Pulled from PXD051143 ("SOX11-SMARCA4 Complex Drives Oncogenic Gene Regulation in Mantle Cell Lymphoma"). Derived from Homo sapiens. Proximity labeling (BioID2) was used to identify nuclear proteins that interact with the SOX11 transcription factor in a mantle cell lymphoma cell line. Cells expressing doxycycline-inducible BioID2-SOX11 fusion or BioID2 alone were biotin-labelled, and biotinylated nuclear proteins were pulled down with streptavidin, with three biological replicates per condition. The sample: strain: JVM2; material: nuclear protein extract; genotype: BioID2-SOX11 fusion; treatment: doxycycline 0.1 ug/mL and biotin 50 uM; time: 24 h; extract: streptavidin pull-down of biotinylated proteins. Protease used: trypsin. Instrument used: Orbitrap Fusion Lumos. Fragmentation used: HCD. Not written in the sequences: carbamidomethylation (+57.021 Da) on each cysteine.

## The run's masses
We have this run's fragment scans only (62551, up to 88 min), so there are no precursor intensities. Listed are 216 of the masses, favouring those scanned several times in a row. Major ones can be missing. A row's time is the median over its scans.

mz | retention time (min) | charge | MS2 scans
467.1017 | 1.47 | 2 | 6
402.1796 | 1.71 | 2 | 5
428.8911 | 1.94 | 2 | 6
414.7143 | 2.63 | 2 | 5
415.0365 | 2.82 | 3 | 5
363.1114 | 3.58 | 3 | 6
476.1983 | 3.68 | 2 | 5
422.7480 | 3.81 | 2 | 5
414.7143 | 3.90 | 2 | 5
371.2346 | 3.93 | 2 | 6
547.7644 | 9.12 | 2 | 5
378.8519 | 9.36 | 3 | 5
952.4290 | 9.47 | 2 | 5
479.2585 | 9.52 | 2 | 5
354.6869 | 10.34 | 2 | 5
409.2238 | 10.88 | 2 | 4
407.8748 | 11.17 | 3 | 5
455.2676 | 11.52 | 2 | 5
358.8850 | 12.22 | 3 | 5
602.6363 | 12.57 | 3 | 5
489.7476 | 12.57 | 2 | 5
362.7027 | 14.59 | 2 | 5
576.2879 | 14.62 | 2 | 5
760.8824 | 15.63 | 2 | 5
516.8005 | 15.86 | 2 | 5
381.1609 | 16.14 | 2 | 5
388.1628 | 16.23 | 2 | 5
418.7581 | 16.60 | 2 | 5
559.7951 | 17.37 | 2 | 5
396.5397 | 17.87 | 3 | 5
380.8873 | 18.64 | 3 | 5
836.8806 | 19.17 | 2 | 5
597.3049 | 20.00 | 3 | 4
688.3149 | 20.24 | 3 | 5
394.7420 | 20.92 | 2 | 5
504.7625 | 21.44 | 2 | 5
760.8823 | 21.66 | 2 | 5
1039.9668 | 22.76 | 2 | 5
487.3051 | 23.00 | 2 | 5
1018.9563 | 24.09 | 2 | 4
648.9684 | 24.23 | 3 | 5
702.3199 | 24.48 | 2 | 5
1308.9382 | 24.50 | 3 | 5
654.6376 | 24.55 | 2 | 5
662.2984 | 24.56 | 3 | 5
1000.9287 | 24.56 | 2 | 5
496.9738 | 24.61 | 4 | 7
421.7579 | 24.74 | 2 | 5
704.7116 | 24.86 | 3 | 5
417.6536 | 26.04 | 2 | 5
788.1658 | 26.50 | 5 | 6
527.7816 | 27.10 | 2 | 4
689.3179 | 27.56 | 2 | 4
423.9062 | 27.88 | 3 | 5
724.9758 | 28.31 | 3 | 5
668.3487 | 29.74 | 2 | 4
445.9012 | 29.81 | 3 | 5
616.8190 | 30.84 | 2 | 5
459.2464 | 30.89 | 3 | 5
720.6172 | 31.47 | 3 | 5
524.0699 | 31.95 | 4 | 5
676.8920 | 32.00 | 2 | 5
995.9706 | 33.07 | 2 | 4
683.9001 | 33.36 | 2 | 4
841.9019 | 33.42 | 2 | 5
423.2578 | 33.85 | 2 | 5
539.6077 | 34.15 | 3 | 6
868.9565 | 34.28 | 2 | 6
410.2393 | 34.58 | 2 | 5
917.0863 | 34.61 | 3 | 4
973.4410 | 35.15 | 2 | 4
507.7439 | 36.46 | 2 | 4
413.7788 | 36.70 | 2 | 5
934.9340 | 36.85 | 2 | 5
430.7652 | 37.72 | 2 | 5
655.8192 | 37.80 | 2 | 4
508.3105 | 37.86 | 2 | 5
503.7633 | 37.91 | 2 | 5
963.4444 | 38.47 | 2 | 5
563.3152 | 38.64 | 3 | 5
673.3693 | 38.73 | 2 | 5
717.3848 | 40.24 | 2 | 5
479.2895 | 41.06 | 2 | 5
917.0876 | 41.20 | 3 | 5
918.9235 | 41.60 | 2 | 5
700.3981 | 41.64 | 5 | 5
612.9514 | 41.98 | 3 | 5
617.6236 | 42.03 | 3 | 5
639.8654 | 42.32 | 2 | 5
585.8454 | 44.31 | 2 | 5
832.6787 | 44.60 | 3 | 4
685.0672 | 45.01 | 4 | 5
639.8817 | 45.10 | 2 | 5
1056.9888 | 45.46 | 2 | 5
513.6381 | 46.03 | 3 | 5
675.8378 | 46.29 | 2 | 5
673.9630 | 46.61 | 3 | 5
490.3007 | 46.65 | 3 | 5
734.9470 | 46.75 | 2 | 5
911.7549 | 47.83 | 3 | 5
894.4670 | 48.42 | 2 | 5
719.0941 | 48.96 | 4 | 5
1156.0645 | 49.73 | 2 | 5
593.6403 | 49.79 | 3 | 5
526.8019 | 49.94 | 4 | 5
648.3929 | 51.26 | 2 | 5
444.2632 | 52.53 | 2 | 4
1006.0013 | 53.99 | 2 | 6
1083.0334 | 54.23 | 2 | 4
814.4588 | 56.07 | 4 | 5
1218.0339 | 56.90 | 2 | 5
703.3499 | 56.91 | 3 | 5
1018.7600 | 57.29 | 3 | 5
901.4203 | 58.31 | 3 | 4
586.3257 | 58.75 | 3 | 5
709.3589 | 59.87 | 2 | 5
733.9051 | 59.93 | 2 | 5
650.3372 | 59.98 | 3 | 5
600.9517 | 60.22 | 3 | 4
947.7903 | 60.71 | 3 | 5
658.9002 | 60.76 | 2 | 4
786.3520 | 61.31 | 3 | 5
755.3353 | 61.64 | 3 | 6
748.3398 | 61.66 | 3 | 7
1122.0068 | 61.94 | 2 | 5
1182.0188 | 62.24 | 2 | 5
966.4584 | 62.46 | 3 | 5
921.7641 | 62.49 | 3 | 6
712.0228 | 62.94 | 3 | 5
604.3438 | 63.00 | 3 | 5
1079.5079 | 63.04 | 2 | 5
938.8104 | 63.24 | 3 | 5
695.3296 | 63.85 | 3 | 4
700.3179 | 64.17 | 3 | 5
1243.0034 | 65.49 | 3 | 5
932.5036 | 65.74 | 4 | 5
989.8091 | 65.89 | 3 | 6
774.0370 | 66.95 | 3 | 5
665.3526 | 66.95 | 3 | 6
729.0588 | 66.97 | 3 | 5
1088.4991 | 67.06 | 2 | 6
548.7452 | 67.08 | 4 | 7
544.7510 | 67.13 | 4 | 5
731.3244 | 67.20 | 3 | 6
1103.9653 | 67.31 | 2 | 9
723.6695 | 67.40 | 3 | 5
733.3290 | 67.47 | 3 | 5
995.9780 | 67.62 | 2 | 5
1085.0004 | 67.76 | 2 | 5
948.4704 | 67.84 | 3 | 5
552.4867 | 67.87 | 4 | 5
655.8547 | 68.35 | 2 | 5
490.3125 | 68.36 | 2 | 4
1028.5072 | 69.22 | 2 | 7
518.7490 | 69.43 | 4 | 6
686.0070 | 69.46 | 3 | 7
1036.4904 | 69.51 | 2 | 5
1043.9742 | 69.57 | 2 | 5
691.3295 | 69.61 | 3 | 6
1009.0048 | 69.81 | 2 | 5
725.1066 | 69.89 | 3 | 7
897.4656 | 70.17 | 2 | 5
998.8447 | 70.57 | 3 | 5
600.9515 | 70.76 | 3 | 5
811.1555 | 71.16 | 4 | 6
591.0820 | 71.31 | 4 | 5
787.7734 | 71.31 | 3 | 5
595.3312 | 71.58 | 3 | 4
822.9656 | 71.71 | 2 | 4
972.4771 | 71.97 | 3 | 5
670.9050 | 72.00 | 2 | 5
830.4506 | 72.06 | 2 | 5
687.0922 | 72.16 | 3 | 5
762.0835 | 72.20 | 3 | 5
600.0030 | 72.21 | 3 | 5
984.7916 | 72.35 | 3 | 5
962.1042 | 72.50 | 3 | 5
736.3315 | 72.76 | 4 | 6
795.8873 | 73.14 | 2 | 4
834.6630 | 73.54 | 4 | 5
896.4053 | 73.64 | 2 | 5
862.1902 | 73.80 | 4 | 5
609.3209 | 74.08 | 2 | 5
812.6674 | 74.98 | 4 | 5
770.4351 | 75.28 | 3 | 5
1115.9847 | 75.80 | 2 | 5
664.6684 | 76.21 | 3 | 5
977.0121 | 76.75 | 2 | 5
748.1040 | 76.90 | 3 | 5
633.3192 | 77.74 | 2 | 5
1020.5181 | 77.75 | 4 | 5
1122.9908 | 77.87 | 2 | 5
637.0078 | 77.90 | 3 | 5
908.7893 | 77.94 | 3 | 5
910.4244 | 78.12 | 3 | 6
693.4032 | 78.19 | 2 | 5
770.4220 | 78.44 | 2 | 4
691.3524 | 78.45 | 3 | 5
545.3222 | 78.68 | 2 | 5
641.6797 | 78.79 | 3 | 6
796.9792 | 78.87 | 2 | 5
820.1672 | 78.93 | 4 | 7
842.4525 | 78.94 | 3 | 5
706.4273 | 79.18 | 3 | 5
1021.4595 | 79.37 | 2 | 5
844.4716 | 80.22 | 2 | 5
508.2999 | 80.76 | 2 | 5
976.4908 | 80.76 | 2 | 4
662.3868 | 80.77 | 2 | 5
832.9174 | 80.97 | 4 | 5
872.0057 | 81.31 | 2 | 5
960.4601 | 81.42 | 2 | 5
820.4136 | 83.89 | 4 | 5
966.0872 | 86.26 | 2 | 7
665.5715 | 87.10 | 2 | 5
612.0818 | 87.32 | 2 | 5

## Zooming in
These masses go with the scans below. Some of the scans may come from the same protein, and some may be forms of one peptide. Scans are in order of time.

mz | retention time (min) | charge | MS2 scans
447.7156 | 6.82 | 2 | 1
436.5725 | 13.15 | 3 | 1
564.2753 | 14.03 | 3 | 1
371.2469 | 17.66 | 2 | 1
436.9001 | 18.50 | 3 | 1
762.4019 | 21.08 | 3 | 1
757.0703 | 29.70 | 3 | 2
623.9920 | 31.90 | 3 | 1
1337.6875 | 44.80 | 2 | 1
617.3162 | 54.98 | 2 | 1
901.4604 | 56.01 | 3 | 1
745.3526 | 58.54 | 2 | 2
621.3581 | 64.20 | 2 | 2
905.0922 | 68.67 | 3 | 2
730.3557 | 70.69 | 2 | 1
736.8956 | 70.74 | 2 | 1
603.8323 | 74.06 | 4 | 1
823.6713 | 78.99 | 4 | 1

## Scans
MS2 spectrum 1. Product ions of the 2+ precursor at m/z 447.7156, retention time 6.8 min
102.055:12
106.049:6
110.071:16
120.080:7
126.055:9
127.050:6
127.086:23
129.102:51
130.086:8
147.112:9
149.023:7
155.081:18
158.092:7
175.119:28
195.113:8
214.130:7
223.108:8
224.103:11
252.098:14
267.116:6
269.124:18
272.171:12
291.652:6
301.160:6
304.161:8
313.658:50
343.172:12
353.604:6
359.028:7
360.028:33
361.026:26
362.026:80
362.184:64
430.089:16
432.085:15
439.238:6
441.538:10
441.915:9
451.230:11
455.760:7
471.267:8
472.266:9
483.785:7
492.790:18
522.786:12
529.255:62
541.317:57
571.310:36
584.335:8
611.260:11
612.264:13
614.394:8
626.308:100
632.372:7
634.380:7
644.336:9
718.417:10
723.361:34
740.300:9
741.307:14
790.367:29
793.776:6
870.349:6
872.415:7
Labelled peaks: y1 at 175.12, y2 at 272.17, y4 at 529.26, y5 at 626.31, y5²⁺ at 313.66, y6 at 723.36, y6²⁺ at 362.18, b3 at 269.12, y1-NH3 at 158.09, b3-NH3 at 252.10
Ranking:
- NGPPPCPR (prob. 0.99)
From: Host cell factor 1 (HCFC1, P51610)

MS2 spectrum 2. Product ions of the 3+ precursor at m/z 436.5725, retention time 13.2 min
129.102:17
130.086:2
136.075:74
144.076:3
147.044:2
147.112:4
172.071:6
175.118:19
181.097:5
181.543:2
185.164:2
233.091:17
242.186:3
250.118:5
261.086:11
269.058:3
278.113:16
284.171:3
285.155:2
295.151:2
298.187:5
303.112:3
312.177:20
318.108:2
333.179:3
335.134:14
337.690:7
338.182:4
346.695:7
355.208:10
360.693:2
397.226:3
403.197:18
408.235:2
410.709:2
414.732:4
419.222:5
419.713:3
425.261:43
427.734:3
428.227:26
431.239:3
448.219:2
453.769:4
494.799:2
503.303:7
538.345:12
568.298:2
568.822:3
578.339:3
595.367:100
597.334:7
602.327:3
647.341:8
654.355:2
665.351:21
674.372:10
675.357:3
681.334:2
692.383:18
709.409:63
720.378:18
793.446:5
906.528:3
Labelled peaks: y1 at 147.11, y2 at 284.17, y3 at 431.24, y4 at 568.30, y5 at 665.35, y5²⁺ at 333.18, y6 at 793.45, y6²⁺ at 397.23, y7 at 906.53, y7²⁺ at 453.77, y8²⁺ at 503.30, y9²⁺ at 568.82, y10²⁺ at 597.33, b2 at 172.07, b3 at 303.11, y1-H2O at 129.10, y1-NH3 at 130.09, a2 at 144.08, p²⁺ at 654.36
Ranking:
- NGMVLKPHFHK (prob. 0.90)
From: Large ribosomal subunit protein eL13 (RPL13, P26373)
Looks chimeric with: YNGLIHR [z=2] - y1 at 175.12, b2 at 278.11, y2 at 312.18, b3 at 335.13, y3 at 425.26, b4 at 448.22, y4 at 538.35, y5 at 595.37, y6 at 709.41

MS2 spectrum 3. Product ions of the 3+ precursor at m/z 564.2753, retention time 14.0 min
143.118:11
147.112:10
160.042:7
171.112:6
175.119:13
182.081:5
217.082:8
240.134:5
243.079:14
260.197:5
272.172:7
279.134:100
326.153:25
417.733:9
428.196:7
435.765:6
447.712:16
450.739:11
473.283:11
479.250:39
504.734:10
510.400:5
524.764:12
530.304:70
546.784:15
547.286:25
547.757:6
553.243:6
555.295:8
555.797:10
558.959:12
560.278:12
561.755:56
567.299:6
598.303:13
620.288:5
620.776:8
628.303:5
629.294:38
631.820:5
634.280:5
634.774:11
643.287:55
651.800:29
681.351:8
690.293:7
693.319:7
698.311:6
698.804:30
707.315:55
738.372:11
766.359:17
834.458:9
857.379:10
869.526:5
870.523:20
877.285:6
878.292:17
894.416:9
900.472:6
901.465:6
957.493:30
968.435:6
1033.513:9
Labelled peaks: y1 at 147.11, y2 at 260.20, y9 at 1033.51, b2 at 217.08, b12²⁺ at 651.80, b12-NH3²⁺ at 643.29, b13-H2O²⁺ at 707.32
Ranking:
- TDNVEVTDGENKEIK (prob. 0.90)
From: PHD finger protein 3 (PHF3, Q92576)

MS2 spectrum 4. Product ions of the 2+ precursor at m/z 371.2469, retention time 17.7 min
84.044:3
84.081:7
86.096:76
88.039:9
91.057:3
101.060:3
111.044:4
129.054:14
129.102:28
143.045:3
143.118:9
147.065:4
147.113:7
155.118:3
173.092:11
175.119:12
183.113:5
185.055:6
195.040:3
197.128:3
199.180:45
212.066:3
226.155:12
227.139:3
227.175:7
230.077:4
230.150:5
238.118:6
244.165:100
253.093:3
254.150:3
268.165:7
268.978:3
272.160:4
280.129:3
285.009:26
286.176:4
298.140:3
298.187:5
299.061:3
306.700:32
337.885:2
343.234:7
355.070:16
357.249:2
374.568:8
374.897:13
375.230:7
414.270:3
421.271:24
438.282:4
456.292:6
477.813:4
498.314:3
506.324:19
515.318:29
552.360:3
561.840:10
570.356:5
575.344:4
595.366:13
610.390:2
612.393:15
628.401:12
Labelled peaks: y1 at 147.11, y2 at 244.17, y3 at 343.23, y4 at 414.27, y5 at 515.32, y6 at 628.40, b2 at 227.18, y1-H2O at 129.10, y2-H2O at 226.16, y2-NH3 at 227.14, y6-H2O at 610.39, a2 at 199.18, int. TA at 173.09, int. VP at 197.13, int. TAV-H2O at 254.15, int. AVP at 268.17, int. TAV at 272.16, int. ITA at 286.18, immonium K-NH3 at 84.08, immonium L/I at 86.10
Ranking:
- IITAVPK (prob. 0.99)
From: Host cell factor 1 (HCFC1, P51610)

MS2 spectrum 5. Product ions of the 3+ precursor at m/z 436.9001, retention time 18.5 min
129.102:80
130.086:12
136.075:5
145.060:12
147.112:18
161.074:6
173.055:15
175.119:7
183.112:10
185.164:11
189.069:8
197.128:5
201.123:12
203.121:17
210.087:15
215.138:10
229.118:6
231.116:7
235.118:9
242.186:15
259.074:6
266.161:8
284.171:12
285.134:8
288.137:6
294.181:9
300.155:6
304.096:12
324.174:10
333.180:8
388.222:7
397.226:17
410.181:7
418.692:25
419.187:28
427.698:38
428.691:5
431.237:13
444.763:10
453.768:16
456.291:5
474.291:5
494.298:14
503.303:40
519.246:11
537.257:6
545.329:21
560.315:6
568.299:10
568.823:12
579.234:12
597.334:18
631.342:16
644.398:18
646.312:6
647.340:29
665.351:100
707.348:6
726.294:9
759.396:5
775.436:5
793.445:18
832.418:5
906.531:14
Against scan 2, the neutral mass is about 0.98 Da heavier. Shared peaks include that scan's y5²⁺, y6, y6²⁺, y7, y7²⁺, y8²⁺, y9²⁺ and y10²⁺. Shifted by that mass: that scan's b2 to 173.06, b3 to 304.10.
Labelled peaks: y1 at 147.11, y2 at 284.17, y3 at 431.24, y4 at 568.30, y5 at 665.35, y5²⁺ at 333.18, y6 at 793.45, y6²⁺ at 397.23, y7 at 906.53, y7²⁺ at 453.77, y8²⁺ at 503.30, y9²⁺ at 568.82, y10²⁺ at 597.33, b2 at 173.06, b3 at 304.10, y1-H2O at 129.10, y1-NH3 at 130.09, y2-H2O at 266.16, y9-NH3²⁺ at 560.32, a2 at 145.06, int. GMV at 288.14, int. PHFH at 519.25
Ranking:
- N[+0.9840]GMVLKPHFHK (prob. 0.99)
From: Large ribosomal subunit protein eL13 (RPL13, P26373)

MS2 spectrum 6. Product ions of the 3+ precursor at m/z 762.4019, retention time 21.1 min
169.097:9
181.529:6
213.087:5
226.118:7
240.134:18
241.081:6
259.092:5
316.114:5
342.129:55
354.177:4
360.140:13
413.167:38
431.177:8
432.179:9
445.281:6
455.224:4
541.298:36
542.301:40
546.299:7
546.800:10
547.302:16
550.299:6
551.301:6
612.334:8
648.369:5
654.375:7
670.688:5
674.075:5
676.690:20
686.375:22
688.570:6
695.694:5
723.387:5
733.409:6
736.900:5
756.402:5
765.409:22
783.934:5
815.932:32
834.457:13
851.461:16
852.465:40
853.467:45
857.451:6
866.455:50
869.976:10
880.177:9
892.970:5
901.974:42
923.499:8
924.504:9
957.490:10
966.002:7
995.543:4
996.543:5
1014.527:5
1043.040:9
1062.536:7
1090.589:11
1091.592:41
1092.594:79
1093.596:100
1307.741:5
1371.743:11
Labelled peaks: y10 at 1062.54, y13 at 1371.74, y13²⁺ at 686.38, y14²⁺ at 736.90, y15²⁺ at 765.41, y16²⁺ at 815.93, y17²⁺ at 866.46, y18²⁺ at 901.97, y19²⁺ at 966.00, y20²⁺ at 1014.53, y20³⁺ at 676.69, y21²⁺ at 1043.04, y21³⁺ at 695.69, y13-CH4SO at 1307.74, y13-CH4SO²⁺ at 654.38, y15-CH4SO²⁺ at 733.41, y16-CH4SO²⁺ at 783.93, y17-CH4SO²⁺ at 834.46, y17-H2O²⁺ at 857.45, y18-CH4SO²⁺ at 869.98, y18-H2O²⁺ at 892.97, y19-NH3²⁺ at 957.49, b3-H2O at 240.13, int. GPQA at 354.18, int. PASQA at 455.22
Ranking:
- VTGPQATTGTPLVTM[+15.9949]RPASQAGK (prob. 0.90)
From: Host cell factor 1 (HCFC1, P51610)

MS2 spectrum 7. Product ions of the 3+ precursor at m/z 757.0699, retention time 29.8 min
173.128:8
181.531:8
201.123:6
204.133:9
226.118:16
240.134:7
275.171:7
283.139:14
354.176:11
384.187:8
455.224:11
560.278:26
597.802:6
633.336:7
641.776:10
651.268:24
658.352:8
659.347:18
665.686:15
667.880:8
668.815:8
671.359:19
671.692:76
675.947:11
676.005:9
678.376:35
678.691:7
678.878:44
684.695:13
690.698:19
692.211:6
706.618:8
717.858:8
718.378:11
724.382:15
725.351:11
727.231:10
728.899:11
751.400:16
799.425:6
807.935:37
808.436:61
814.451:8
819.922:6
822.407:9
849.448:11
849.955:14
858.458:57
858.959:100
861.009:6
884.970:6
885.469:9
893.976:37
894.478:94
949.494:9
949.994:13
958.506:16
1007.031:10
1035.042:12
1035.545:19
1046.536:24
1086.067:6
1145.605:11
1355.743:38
Against scan 6, the neutral mass is about 16.00 Da lighter. Moved by the same mass, divided by the ion's charge: scan 6's y10 to 1046.54, y13 to 1355.74, y13²⁺ to 678.38, y14²⁺ to 728.90, y16²⁺ to 807.94.
Labelled peaks: y2 at 204.13, y3 at 275.17, y7 at 658.35, y8 at 814.45, y10 at 1046.54, y11 at 1145.61, y13 at 1355.74, y13²⁺ at 678.38, y14²⁺ at 728.90, y16²⁺ at 807.94, y17²⁺ at 858.46, y18²⁺ at 893.98, y20³⁺ at 671.36, y21²⁺ at 1035.04, b2 at 201.12, y16-NH3²⁺ at 799.43, y17-H2O²⁺ at 849.45, y18-H2O²⁺ at 884.97, y18-NH3²⁺ at 885.47, y19-NH3²⁺ at 949.49, b3-H2O at 240.13, a2 at 173.13, p-NH3³⁺ at 751.40, int. GPQ at 283.14, int. GPQA at 354.18, int. TGPQ at 384.19, int. PASQA at 455.22, y13²⁺ M+1 at 678.88, y16²⁺ M+1 at 808.44, y17-H2O²⁺ M+1 at 849.96, y17²⁺ M+1 at 858.96, y19-NH3²⁺ M+1 at 949.99, y21²⁺ M+1 at 1035.55
Ranking:
- VTGPQATTGTPLVTMRPASQAGK (prob. 0.99)
From: Host cell factor 1 (HCFC1, P51610)

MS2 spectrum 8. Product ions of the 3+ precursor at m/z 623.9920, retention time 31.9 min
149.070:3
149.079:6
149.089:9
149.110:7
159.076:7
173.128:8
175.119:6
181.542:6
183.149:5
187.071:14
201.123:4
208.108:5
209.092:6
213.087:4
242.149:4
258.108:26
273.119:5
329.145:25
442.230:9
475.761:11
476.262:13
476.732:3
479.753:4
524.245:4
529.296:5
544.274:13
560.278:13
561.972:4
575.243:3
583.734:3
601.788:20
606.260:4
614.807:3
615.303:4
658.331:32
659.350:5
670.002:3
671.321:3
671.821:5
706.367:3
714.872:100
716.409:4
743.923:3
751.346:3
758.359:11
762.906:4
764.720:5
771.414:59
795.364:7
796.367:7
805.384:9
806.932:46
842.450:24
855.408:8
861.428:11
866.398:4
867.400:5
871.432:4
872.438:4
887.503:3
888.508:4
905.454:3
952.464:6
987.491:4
Labelled peaks: y1 at 175.12, y7²⁺ at 479.75, y8²⁺ at 544.27, y9²⁺ at 601.79, y10²⁺ at 658.33, y11²⁺ at 714.87, y12²⁺ at 771.41, y13²⁺ at 806.93, y14²⁺ at 842.45, y14³⁺ at 561.97, b2 at 187.07, b3 at 258.11, b4 at 329.15, b5 at 442.23, y12-NH3²⁺ at 762.91, a2 at 159.08
Ranking:
- DAAAILLDEQNKRPCR (prob. 0.99)
From: Zinc finger matrin-type protein 5 (ZMAT5, Q9UDW3)

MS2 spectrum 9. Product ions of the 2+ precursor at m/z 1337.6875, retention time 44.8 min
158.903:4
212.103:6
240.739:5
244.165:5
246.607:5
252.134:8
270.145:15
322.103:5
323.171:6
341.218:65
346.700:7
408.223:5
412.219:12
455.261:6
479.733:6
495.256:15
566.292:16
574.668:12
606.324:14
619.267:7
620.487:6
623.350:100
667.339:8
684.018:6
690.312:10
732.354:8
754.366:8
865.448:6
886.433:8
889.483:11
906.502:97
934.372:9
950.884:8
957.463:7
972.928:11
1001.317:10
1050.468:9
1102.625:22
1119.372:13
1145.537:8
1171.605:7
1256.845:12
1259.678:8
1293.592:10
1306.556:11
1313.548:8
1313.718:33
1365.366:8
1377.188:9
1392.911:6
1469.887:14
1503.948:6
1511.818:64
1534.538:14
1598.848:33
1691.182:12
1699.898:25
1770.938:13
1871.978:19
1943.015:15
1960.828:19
Labelled peaks: y2 at 244.17, y3 at 341.22, y4 at 455.26, y6 at 623.35, y9 at 906.50, y11 at 1102.63, y13 at 1313.72, y15 at 1511.82, y16 at 1598.85, y17 at 1699.90, y18 at 1770.94, y19 at 1871.98, y20 at 1943.02, b7 at 732.35, y6-NH3 at 606.32, y9-NH3 at 889.48, b9-H2O at 886.43, b10-H2O at 957.46, b12-H2O at 1145.54, int. PN at 212.10, int. PAT-H2O at 252.13, int. PAT at 270.15, int. PNPV at 408.22, int. PATAA at 412.22, int. PSVPAN at 566.29
Ranking:
- YDIPATAATATSPTPNPVPSVPANPPK (prob. 0.99)
From: Host cell factor 1 (HCFC1, P51610)

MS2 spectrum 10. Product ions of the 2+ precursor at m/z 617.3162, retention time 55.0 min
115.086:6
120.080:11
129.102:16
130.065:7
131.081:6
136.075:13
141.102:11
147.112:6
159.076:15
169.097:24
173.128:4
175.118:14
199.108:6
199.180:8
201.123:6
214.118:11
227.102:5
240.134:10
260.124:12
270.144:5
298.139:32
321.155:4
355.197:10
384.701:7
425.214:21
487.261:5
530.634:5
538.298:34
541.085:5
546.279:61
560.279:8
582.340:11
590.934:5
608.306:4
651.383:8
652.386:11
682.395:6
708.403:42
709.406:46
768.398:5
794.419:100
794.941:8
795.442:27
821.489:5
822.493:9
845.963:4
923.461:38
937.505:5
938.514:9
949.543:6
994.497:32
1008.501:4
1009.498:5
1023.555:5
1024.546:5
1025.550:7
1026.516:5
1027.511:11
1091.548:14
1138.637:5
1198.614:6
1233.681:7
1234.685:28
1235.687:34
Labelled peaks: y1 at 175.12, y4 at 582.34, y6 at 794.42, y7 at 923.46, y8 at 994.50, y9 at 1091.55, y9²⁺ at 546.28, b3 at 240.13, a2 at 115.09, p-H2O²⁺ at 608.31, int. PAE at 298.14, immonium F at 120.08
Ranking:
- AAPAEPDFIFR (prob. 0.99)
From: E3 ubiquitin-protein ligase RNF169 (RNF169, Q8NCN4)
Looks chimeric with: TGTPEKPLSDLGLLSYR [z=3] - b2 at 159.08, b3 at 260.12, y3 at 425.21, y4 at 538.30, y5 at 651.38, y6 at 708.40, y7 at 821.49, y11 at 1233.68

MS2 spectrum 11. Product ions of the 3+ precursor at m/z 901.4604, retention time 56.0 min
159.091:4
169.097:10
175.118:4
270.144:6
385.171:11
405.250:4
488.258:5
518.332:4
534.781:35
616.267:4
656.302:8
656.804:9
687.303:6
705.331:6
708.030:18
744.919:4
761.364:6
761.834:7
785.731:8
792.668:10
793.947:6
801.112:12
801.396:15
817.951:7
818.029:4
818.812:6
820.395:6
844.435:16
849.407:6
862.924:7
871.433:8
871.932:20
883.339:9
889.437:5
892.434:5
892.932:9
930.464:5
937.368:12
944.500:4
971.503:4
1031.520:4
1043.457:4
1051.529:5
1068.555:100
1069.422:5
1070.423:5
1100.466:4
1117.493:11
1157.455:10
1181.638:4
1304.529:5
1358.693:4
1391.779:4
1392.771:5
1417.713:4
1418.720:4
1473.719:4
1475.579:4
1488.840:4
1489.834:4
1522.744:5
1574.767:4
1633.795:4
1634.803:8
Labelled peaks: y1 at 175.12, y5 at 488.26, y8 at 801.40, y10 at 971.50, y11 at 1068.56, y11²⁺ at 534.78, y12 at 1181.64, y14 at 1391.78, y15 at 1488.84, y15²⁺ at 744.92, b2 at 169.10, b6 at 687.30, b11 at 1117.49, b16 at 1634.80, y11-NH3 at 1051.53, b11-NH3 at 1100.47, int. PPPL at 405.25, int. PPPLI at 518.33, y15 M+1 at 1489.83
Ranking:
- APFNQEGQSTGPPPLIPGLGQQGAQGR (prob. 0.90)
From: pre-mRNA 3' end processing protein WDR33 (WDR33, Q9C0J8)

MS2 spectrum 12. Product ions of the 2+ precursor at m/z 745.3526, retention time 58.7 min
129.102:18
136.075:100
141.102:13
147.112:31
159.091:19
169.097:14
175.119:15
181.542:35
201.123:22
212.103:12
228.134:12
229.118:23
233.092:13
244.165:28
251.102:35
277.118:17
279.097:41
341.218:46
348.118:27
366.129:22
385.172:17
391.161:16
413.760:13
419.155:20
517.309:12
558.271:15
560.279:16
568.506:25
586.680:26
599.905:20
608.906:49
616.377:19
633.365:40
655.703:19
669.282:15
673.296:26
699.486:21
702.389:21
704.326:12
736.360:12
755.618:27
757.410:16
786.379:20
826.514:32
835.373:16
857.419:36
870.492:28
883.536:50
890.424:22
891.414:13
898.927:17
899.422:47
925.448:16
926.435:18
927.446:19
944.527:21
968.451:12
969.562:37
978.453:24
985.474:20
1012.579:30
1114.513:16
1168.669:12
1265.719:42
Labelled peaks: y1 at 147.11, y2 at 244.17, y3 at 341.22, y5 at 558.27, y6 at 673.30, y7 at 786.38, y8 at 857.42, y9 at 985.47, y10 at 1114.51, b2 at 229.12, b6 at 704.33, y1-H2O at 129.10, y9-NH3 at 968.45, a2 at 201.12
Ranking:
- DLFEQALDGCPPK (prob. 0.99)
From: Pre-mRNA-splicing factor SYF1 (XAB2, Q9HCS7)

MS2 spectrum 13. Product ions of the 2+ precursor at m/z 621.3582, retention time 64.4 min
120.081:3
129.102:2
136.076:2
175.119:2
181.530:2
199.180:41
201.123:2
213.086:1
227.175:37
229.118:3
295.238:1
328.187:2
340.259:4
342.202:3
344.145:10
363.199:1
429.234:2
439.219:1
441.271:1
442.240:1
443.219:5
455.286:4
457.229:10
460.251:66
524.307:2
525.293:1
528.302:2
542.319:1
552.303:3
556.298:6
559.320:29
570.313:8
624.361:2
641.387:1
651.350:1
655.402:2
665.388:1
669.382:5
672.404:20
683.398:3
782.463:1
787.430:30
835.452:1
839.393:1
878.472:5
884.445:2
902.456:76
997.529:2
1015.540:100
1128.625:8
Labelled peaks: y1 at 175.12, y3 at 363.20, y4 at 460.25, y5 at 559.32, y6 at 672.40, y7 at 787.43, y8 at 902.46, y9 at 1015.54, y10 at 1128.63, b2 at 227.18, b3 at 340.26, b4 at 455.29, b5 at 570.31, b6 at 683.40, b7 at 782.46, y4-H2O at 442.24, y8-H2O at 884.45, y9-H2O at 997.53, y10-NH3²⁺ at 556.30, b5-H2O at 552.30, b6-H2O at 665.39, a2 at 199.18, a5 at 542.32, a6 at 655.40, int. LD-CO at 201.12, int. LD at 229.12, int. DLV at 328.19, int. LLD at 342.20, int. LDD at 344.15, int. LLDD at 457.23
Ranking:
- LLLDDLVPTSR (prob. 0.99)
From: rRNA methyltransferase 1, mitochondrial (MRM1, Q6IN84)

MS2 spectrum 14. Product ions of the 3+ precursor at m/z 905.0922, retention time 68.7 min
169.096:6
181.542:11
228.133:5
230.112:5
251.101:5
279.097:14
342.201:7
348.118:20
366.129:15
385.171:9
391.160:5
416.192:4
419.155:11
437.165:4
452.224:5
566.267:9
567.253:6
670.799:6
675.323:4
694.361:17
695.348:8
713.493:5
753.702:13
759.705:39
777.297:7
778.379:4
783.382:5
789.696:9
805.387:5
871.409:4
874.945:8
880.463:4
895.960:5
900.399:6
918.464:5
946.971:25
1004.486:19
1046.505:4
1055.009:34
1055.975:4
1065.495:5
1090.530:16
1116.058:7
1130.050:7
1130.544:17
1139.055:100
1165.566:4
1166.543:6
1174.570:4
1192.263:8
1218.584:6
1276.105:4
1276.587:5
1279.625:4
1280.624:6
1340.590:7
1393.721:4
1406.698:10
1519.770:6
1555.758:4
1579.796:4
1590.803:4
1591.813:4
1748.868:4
Labelled peaks: none made
Ranking: no peptide assigned

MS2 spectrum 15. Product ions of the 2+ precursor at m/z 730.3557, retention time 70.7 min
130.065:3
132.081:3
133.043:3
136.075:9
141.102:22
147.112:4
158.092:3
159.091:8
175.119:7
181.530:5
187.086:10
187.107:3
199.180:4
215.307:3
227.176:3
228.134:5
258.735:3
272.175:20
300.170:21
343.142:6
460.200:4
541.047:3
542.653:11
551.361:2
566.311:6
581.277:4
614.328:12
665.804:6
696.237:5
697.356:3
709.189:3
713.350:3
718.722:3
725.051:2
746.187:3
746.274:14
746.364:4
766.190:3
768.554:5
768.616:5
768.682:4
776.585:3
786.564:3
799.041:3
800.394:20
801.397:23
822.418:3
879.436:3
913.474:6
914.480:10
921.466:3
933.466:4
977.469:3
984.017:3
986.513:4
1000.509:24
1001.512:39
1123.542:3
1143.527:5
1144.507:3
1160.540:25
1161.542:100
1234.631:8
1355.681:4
Labelled peaks: y1 at 175.12, y4 at 614.33, y6 at 800.39, y7 at 913.47, y8 at 1000.51, y9 at 1160.54, b2 at 300.17, b3 at 460.20, y1-NH3 at 158.09, b6-H2O at 713.35, a2 at 272.18, immonium C(cam) at 133.04, immonium Y at 136.08, immonium W at 159.09
Ranking:
- LWCSLADYYIR (prob. 0.99)
From: Pre-mRNA-splicing factor SYF1 (XAB2, Q9HCS7)

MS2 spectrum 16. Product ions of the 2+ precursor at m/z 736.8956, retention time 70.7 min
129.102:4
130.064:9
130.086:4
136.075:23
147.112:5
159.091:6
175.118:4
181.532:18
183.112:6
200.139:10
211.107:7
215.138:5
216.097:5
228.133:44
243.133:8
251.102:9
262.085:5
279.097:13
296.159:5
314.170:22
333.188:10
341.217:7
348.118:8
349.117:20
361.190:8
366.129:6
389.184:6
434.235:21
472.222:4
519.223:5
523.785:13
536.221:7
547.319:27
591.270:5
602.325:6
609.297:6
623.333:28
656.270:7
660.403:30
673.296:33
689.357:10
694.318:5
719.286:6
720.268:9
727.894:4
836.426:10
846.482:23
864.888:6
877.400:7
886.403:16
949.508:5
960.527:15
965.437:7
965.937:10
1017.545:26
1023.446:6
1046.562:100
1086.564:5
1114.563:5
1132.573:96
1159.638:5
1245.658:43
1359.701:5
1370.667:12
Labelled peaks: y1 at 175.12, y3 at 333.19, y4 at 434.24, y5 at 547.32, y6 at 660.40, y7 at 846.48, y8 at 960.53, y9 at 1017.55, y10 at 1132.57, y11 at 1245.66, y11²⁺ at 623.33, y12 at 1359.70, b2 at 228.13, b3 at 341.22, y10-H2O at 1114.56, b2-NH3 at 211.11, b6-H2O at 609.30, a2 at 200.14, p-H2O²⁺ at 727.89, int. LT at 215.14, immonium W at 159.09
Ranking:
- LNLN[+0.9840]GNWLLTASR (prob. 0.99)
From: pre-mRNA 3' end processing protein WDR33 (WDR33, Q9C0J8)

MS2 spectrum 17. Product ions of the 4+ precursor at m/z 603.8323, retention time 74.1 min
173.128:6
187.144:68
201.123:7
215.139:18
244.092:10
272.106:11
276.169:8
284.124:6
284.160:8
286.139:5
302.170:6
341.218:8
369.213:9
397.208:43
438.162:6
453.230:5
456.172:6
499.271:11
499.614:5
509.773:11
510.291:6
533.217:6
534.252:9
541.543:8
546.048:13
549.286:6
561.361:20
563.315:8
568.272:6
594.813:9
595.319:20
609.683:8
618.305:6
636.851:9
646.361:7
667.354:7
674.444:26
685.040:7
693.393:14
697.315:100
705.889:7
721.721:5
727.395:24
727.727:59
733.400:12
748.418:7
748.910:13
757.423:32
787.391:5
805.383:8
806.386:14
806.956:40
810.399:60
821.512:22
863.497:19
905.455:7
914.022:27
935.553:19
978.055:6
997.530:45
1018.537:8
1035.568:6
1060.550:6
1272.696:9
Labelled peaks: y5 at 549.29, y7 at 787.39, y9 at 997.53, y9²⁺ at 499.27, y10²⁺ at 563.32, y11 at 1272.70, y11²⁺ at 636.85, y12²⁺ at 693.39, y13²⁺ at 757.42, y14²⁺ at 806.96, y15²⁺ at 863.50, y16²⁺ at 914.02, y16³⁺ at 609.68, y17²⁺ at 978.06, y18²⁺ at 1035.57, y19³⁺ at 733.40, b2 at 215.14, y13-NH3²⁺ at 748.91, b5-H2O at 568.27, b13-NH3²⁺ at 748.42, a2 at 187.14, int. LVQ at 341.22
Ranking:
- TLQDQTLVQIFKPLTHSLSDK (prob. 0.99)
From: PHD finger protein 3 (PHF3, Q92576)

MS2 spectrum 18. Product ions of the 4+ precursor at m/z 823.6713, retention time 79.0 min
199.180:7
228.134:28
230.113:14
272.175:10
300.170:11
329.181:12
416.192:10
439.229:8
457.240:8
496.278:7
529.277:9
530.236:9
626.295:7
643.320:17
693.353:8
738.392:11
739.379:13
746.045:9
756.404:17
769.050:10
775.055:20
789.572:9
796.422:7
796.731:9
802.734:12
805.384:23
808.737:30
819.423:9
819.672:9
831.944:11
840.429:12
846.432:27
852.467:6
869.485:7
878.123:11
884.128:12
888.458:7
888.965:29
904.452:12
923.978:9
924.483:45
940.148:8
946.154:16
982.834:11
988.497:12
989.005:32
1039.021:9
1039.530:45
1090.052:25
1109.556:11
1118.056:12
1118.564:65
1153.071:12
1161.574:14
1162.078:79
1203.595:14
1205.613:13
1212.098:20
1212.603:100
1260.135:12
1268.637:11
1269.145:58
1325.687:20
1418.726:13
Labelled peaks: none made
Ranking: unassigned

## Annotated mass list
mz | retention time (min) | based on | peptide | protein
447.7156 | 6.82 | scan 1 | NGPPPCPR | HCFC1
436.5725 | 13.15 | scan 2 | NGMVLKPHFHK | RPL13
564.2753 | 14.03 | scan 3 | TDNVEVTDGENKEIK | PHF3
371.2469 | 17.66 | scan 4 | IITAVPK | HCFC1
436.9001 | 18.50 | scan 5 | N[+0.9840]GMVLKPHFHK | RPL13
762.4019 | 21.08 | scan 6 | VTGPQATTGTPLVTM[+15.9949]RPASQAGK | HCFC1
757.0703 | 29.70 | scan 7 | VTGPQATTGTPLVTMRPASQAGK | HCFC1
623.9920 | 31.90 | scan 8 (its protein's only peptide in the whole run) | DAAAILLDEQNKRPCR | ZMAT5 (rests on one peptide)
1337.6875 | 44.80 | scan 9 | YDIPATAATATSPTPNPVPSVPANPPK | HCFC1
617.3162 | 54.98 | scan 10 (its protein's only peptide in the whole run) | AAPAEPDFIFR | RNF169 (rests on one peptide)
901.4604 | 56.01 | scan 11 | APFNQEGQSTGPPPLIPGLGQQGAQGR | WDR33
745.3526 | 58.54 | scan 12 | DLFEQALDGCPPK | XAB2
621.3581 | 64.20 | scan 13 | LLLDDLVPTSR | MRM1
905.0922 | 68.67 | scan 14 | unlabelled | -
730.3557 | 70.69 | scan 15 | LWCSLADYYIR | XAB2
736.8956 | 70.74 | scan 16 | LNLN[+0.9840]GNWLLTASR | WDR33
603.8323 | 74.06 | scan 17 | TLQDQTLVQIFKPLTHSLSDK | PHF3
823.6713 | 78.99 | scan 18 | unlabelled | -

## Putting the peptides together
- Scans 1, 4, 6, 7 and 9: 4 peptides of Host cell factor 1 (HCFC1, P51610). These scans cover residues 130-137, 400-426, 489-511 and 814-820 of its 2035 residues.
- Scans 3 and 17: 2 peptides of PHD finger protein 3 (PHF3, Q92576). These scans cover residues 579-599 and 1510-1524 of its 2039 residues.
- Scans 11 and 16: 2 peptides of pre-mRNA 3' end processing protein WDR33 (WDR33, Q9C0J8). These scans cover residues 296-308 and 916-942 of its 1336 residues.
- Scans 12 and 15: 2 peptides of Pre-mRNA-splicing factor SYF1 (XAB2, Q9HCS7). These scans cover residues 258-268 and 578-590 of its 855 residues.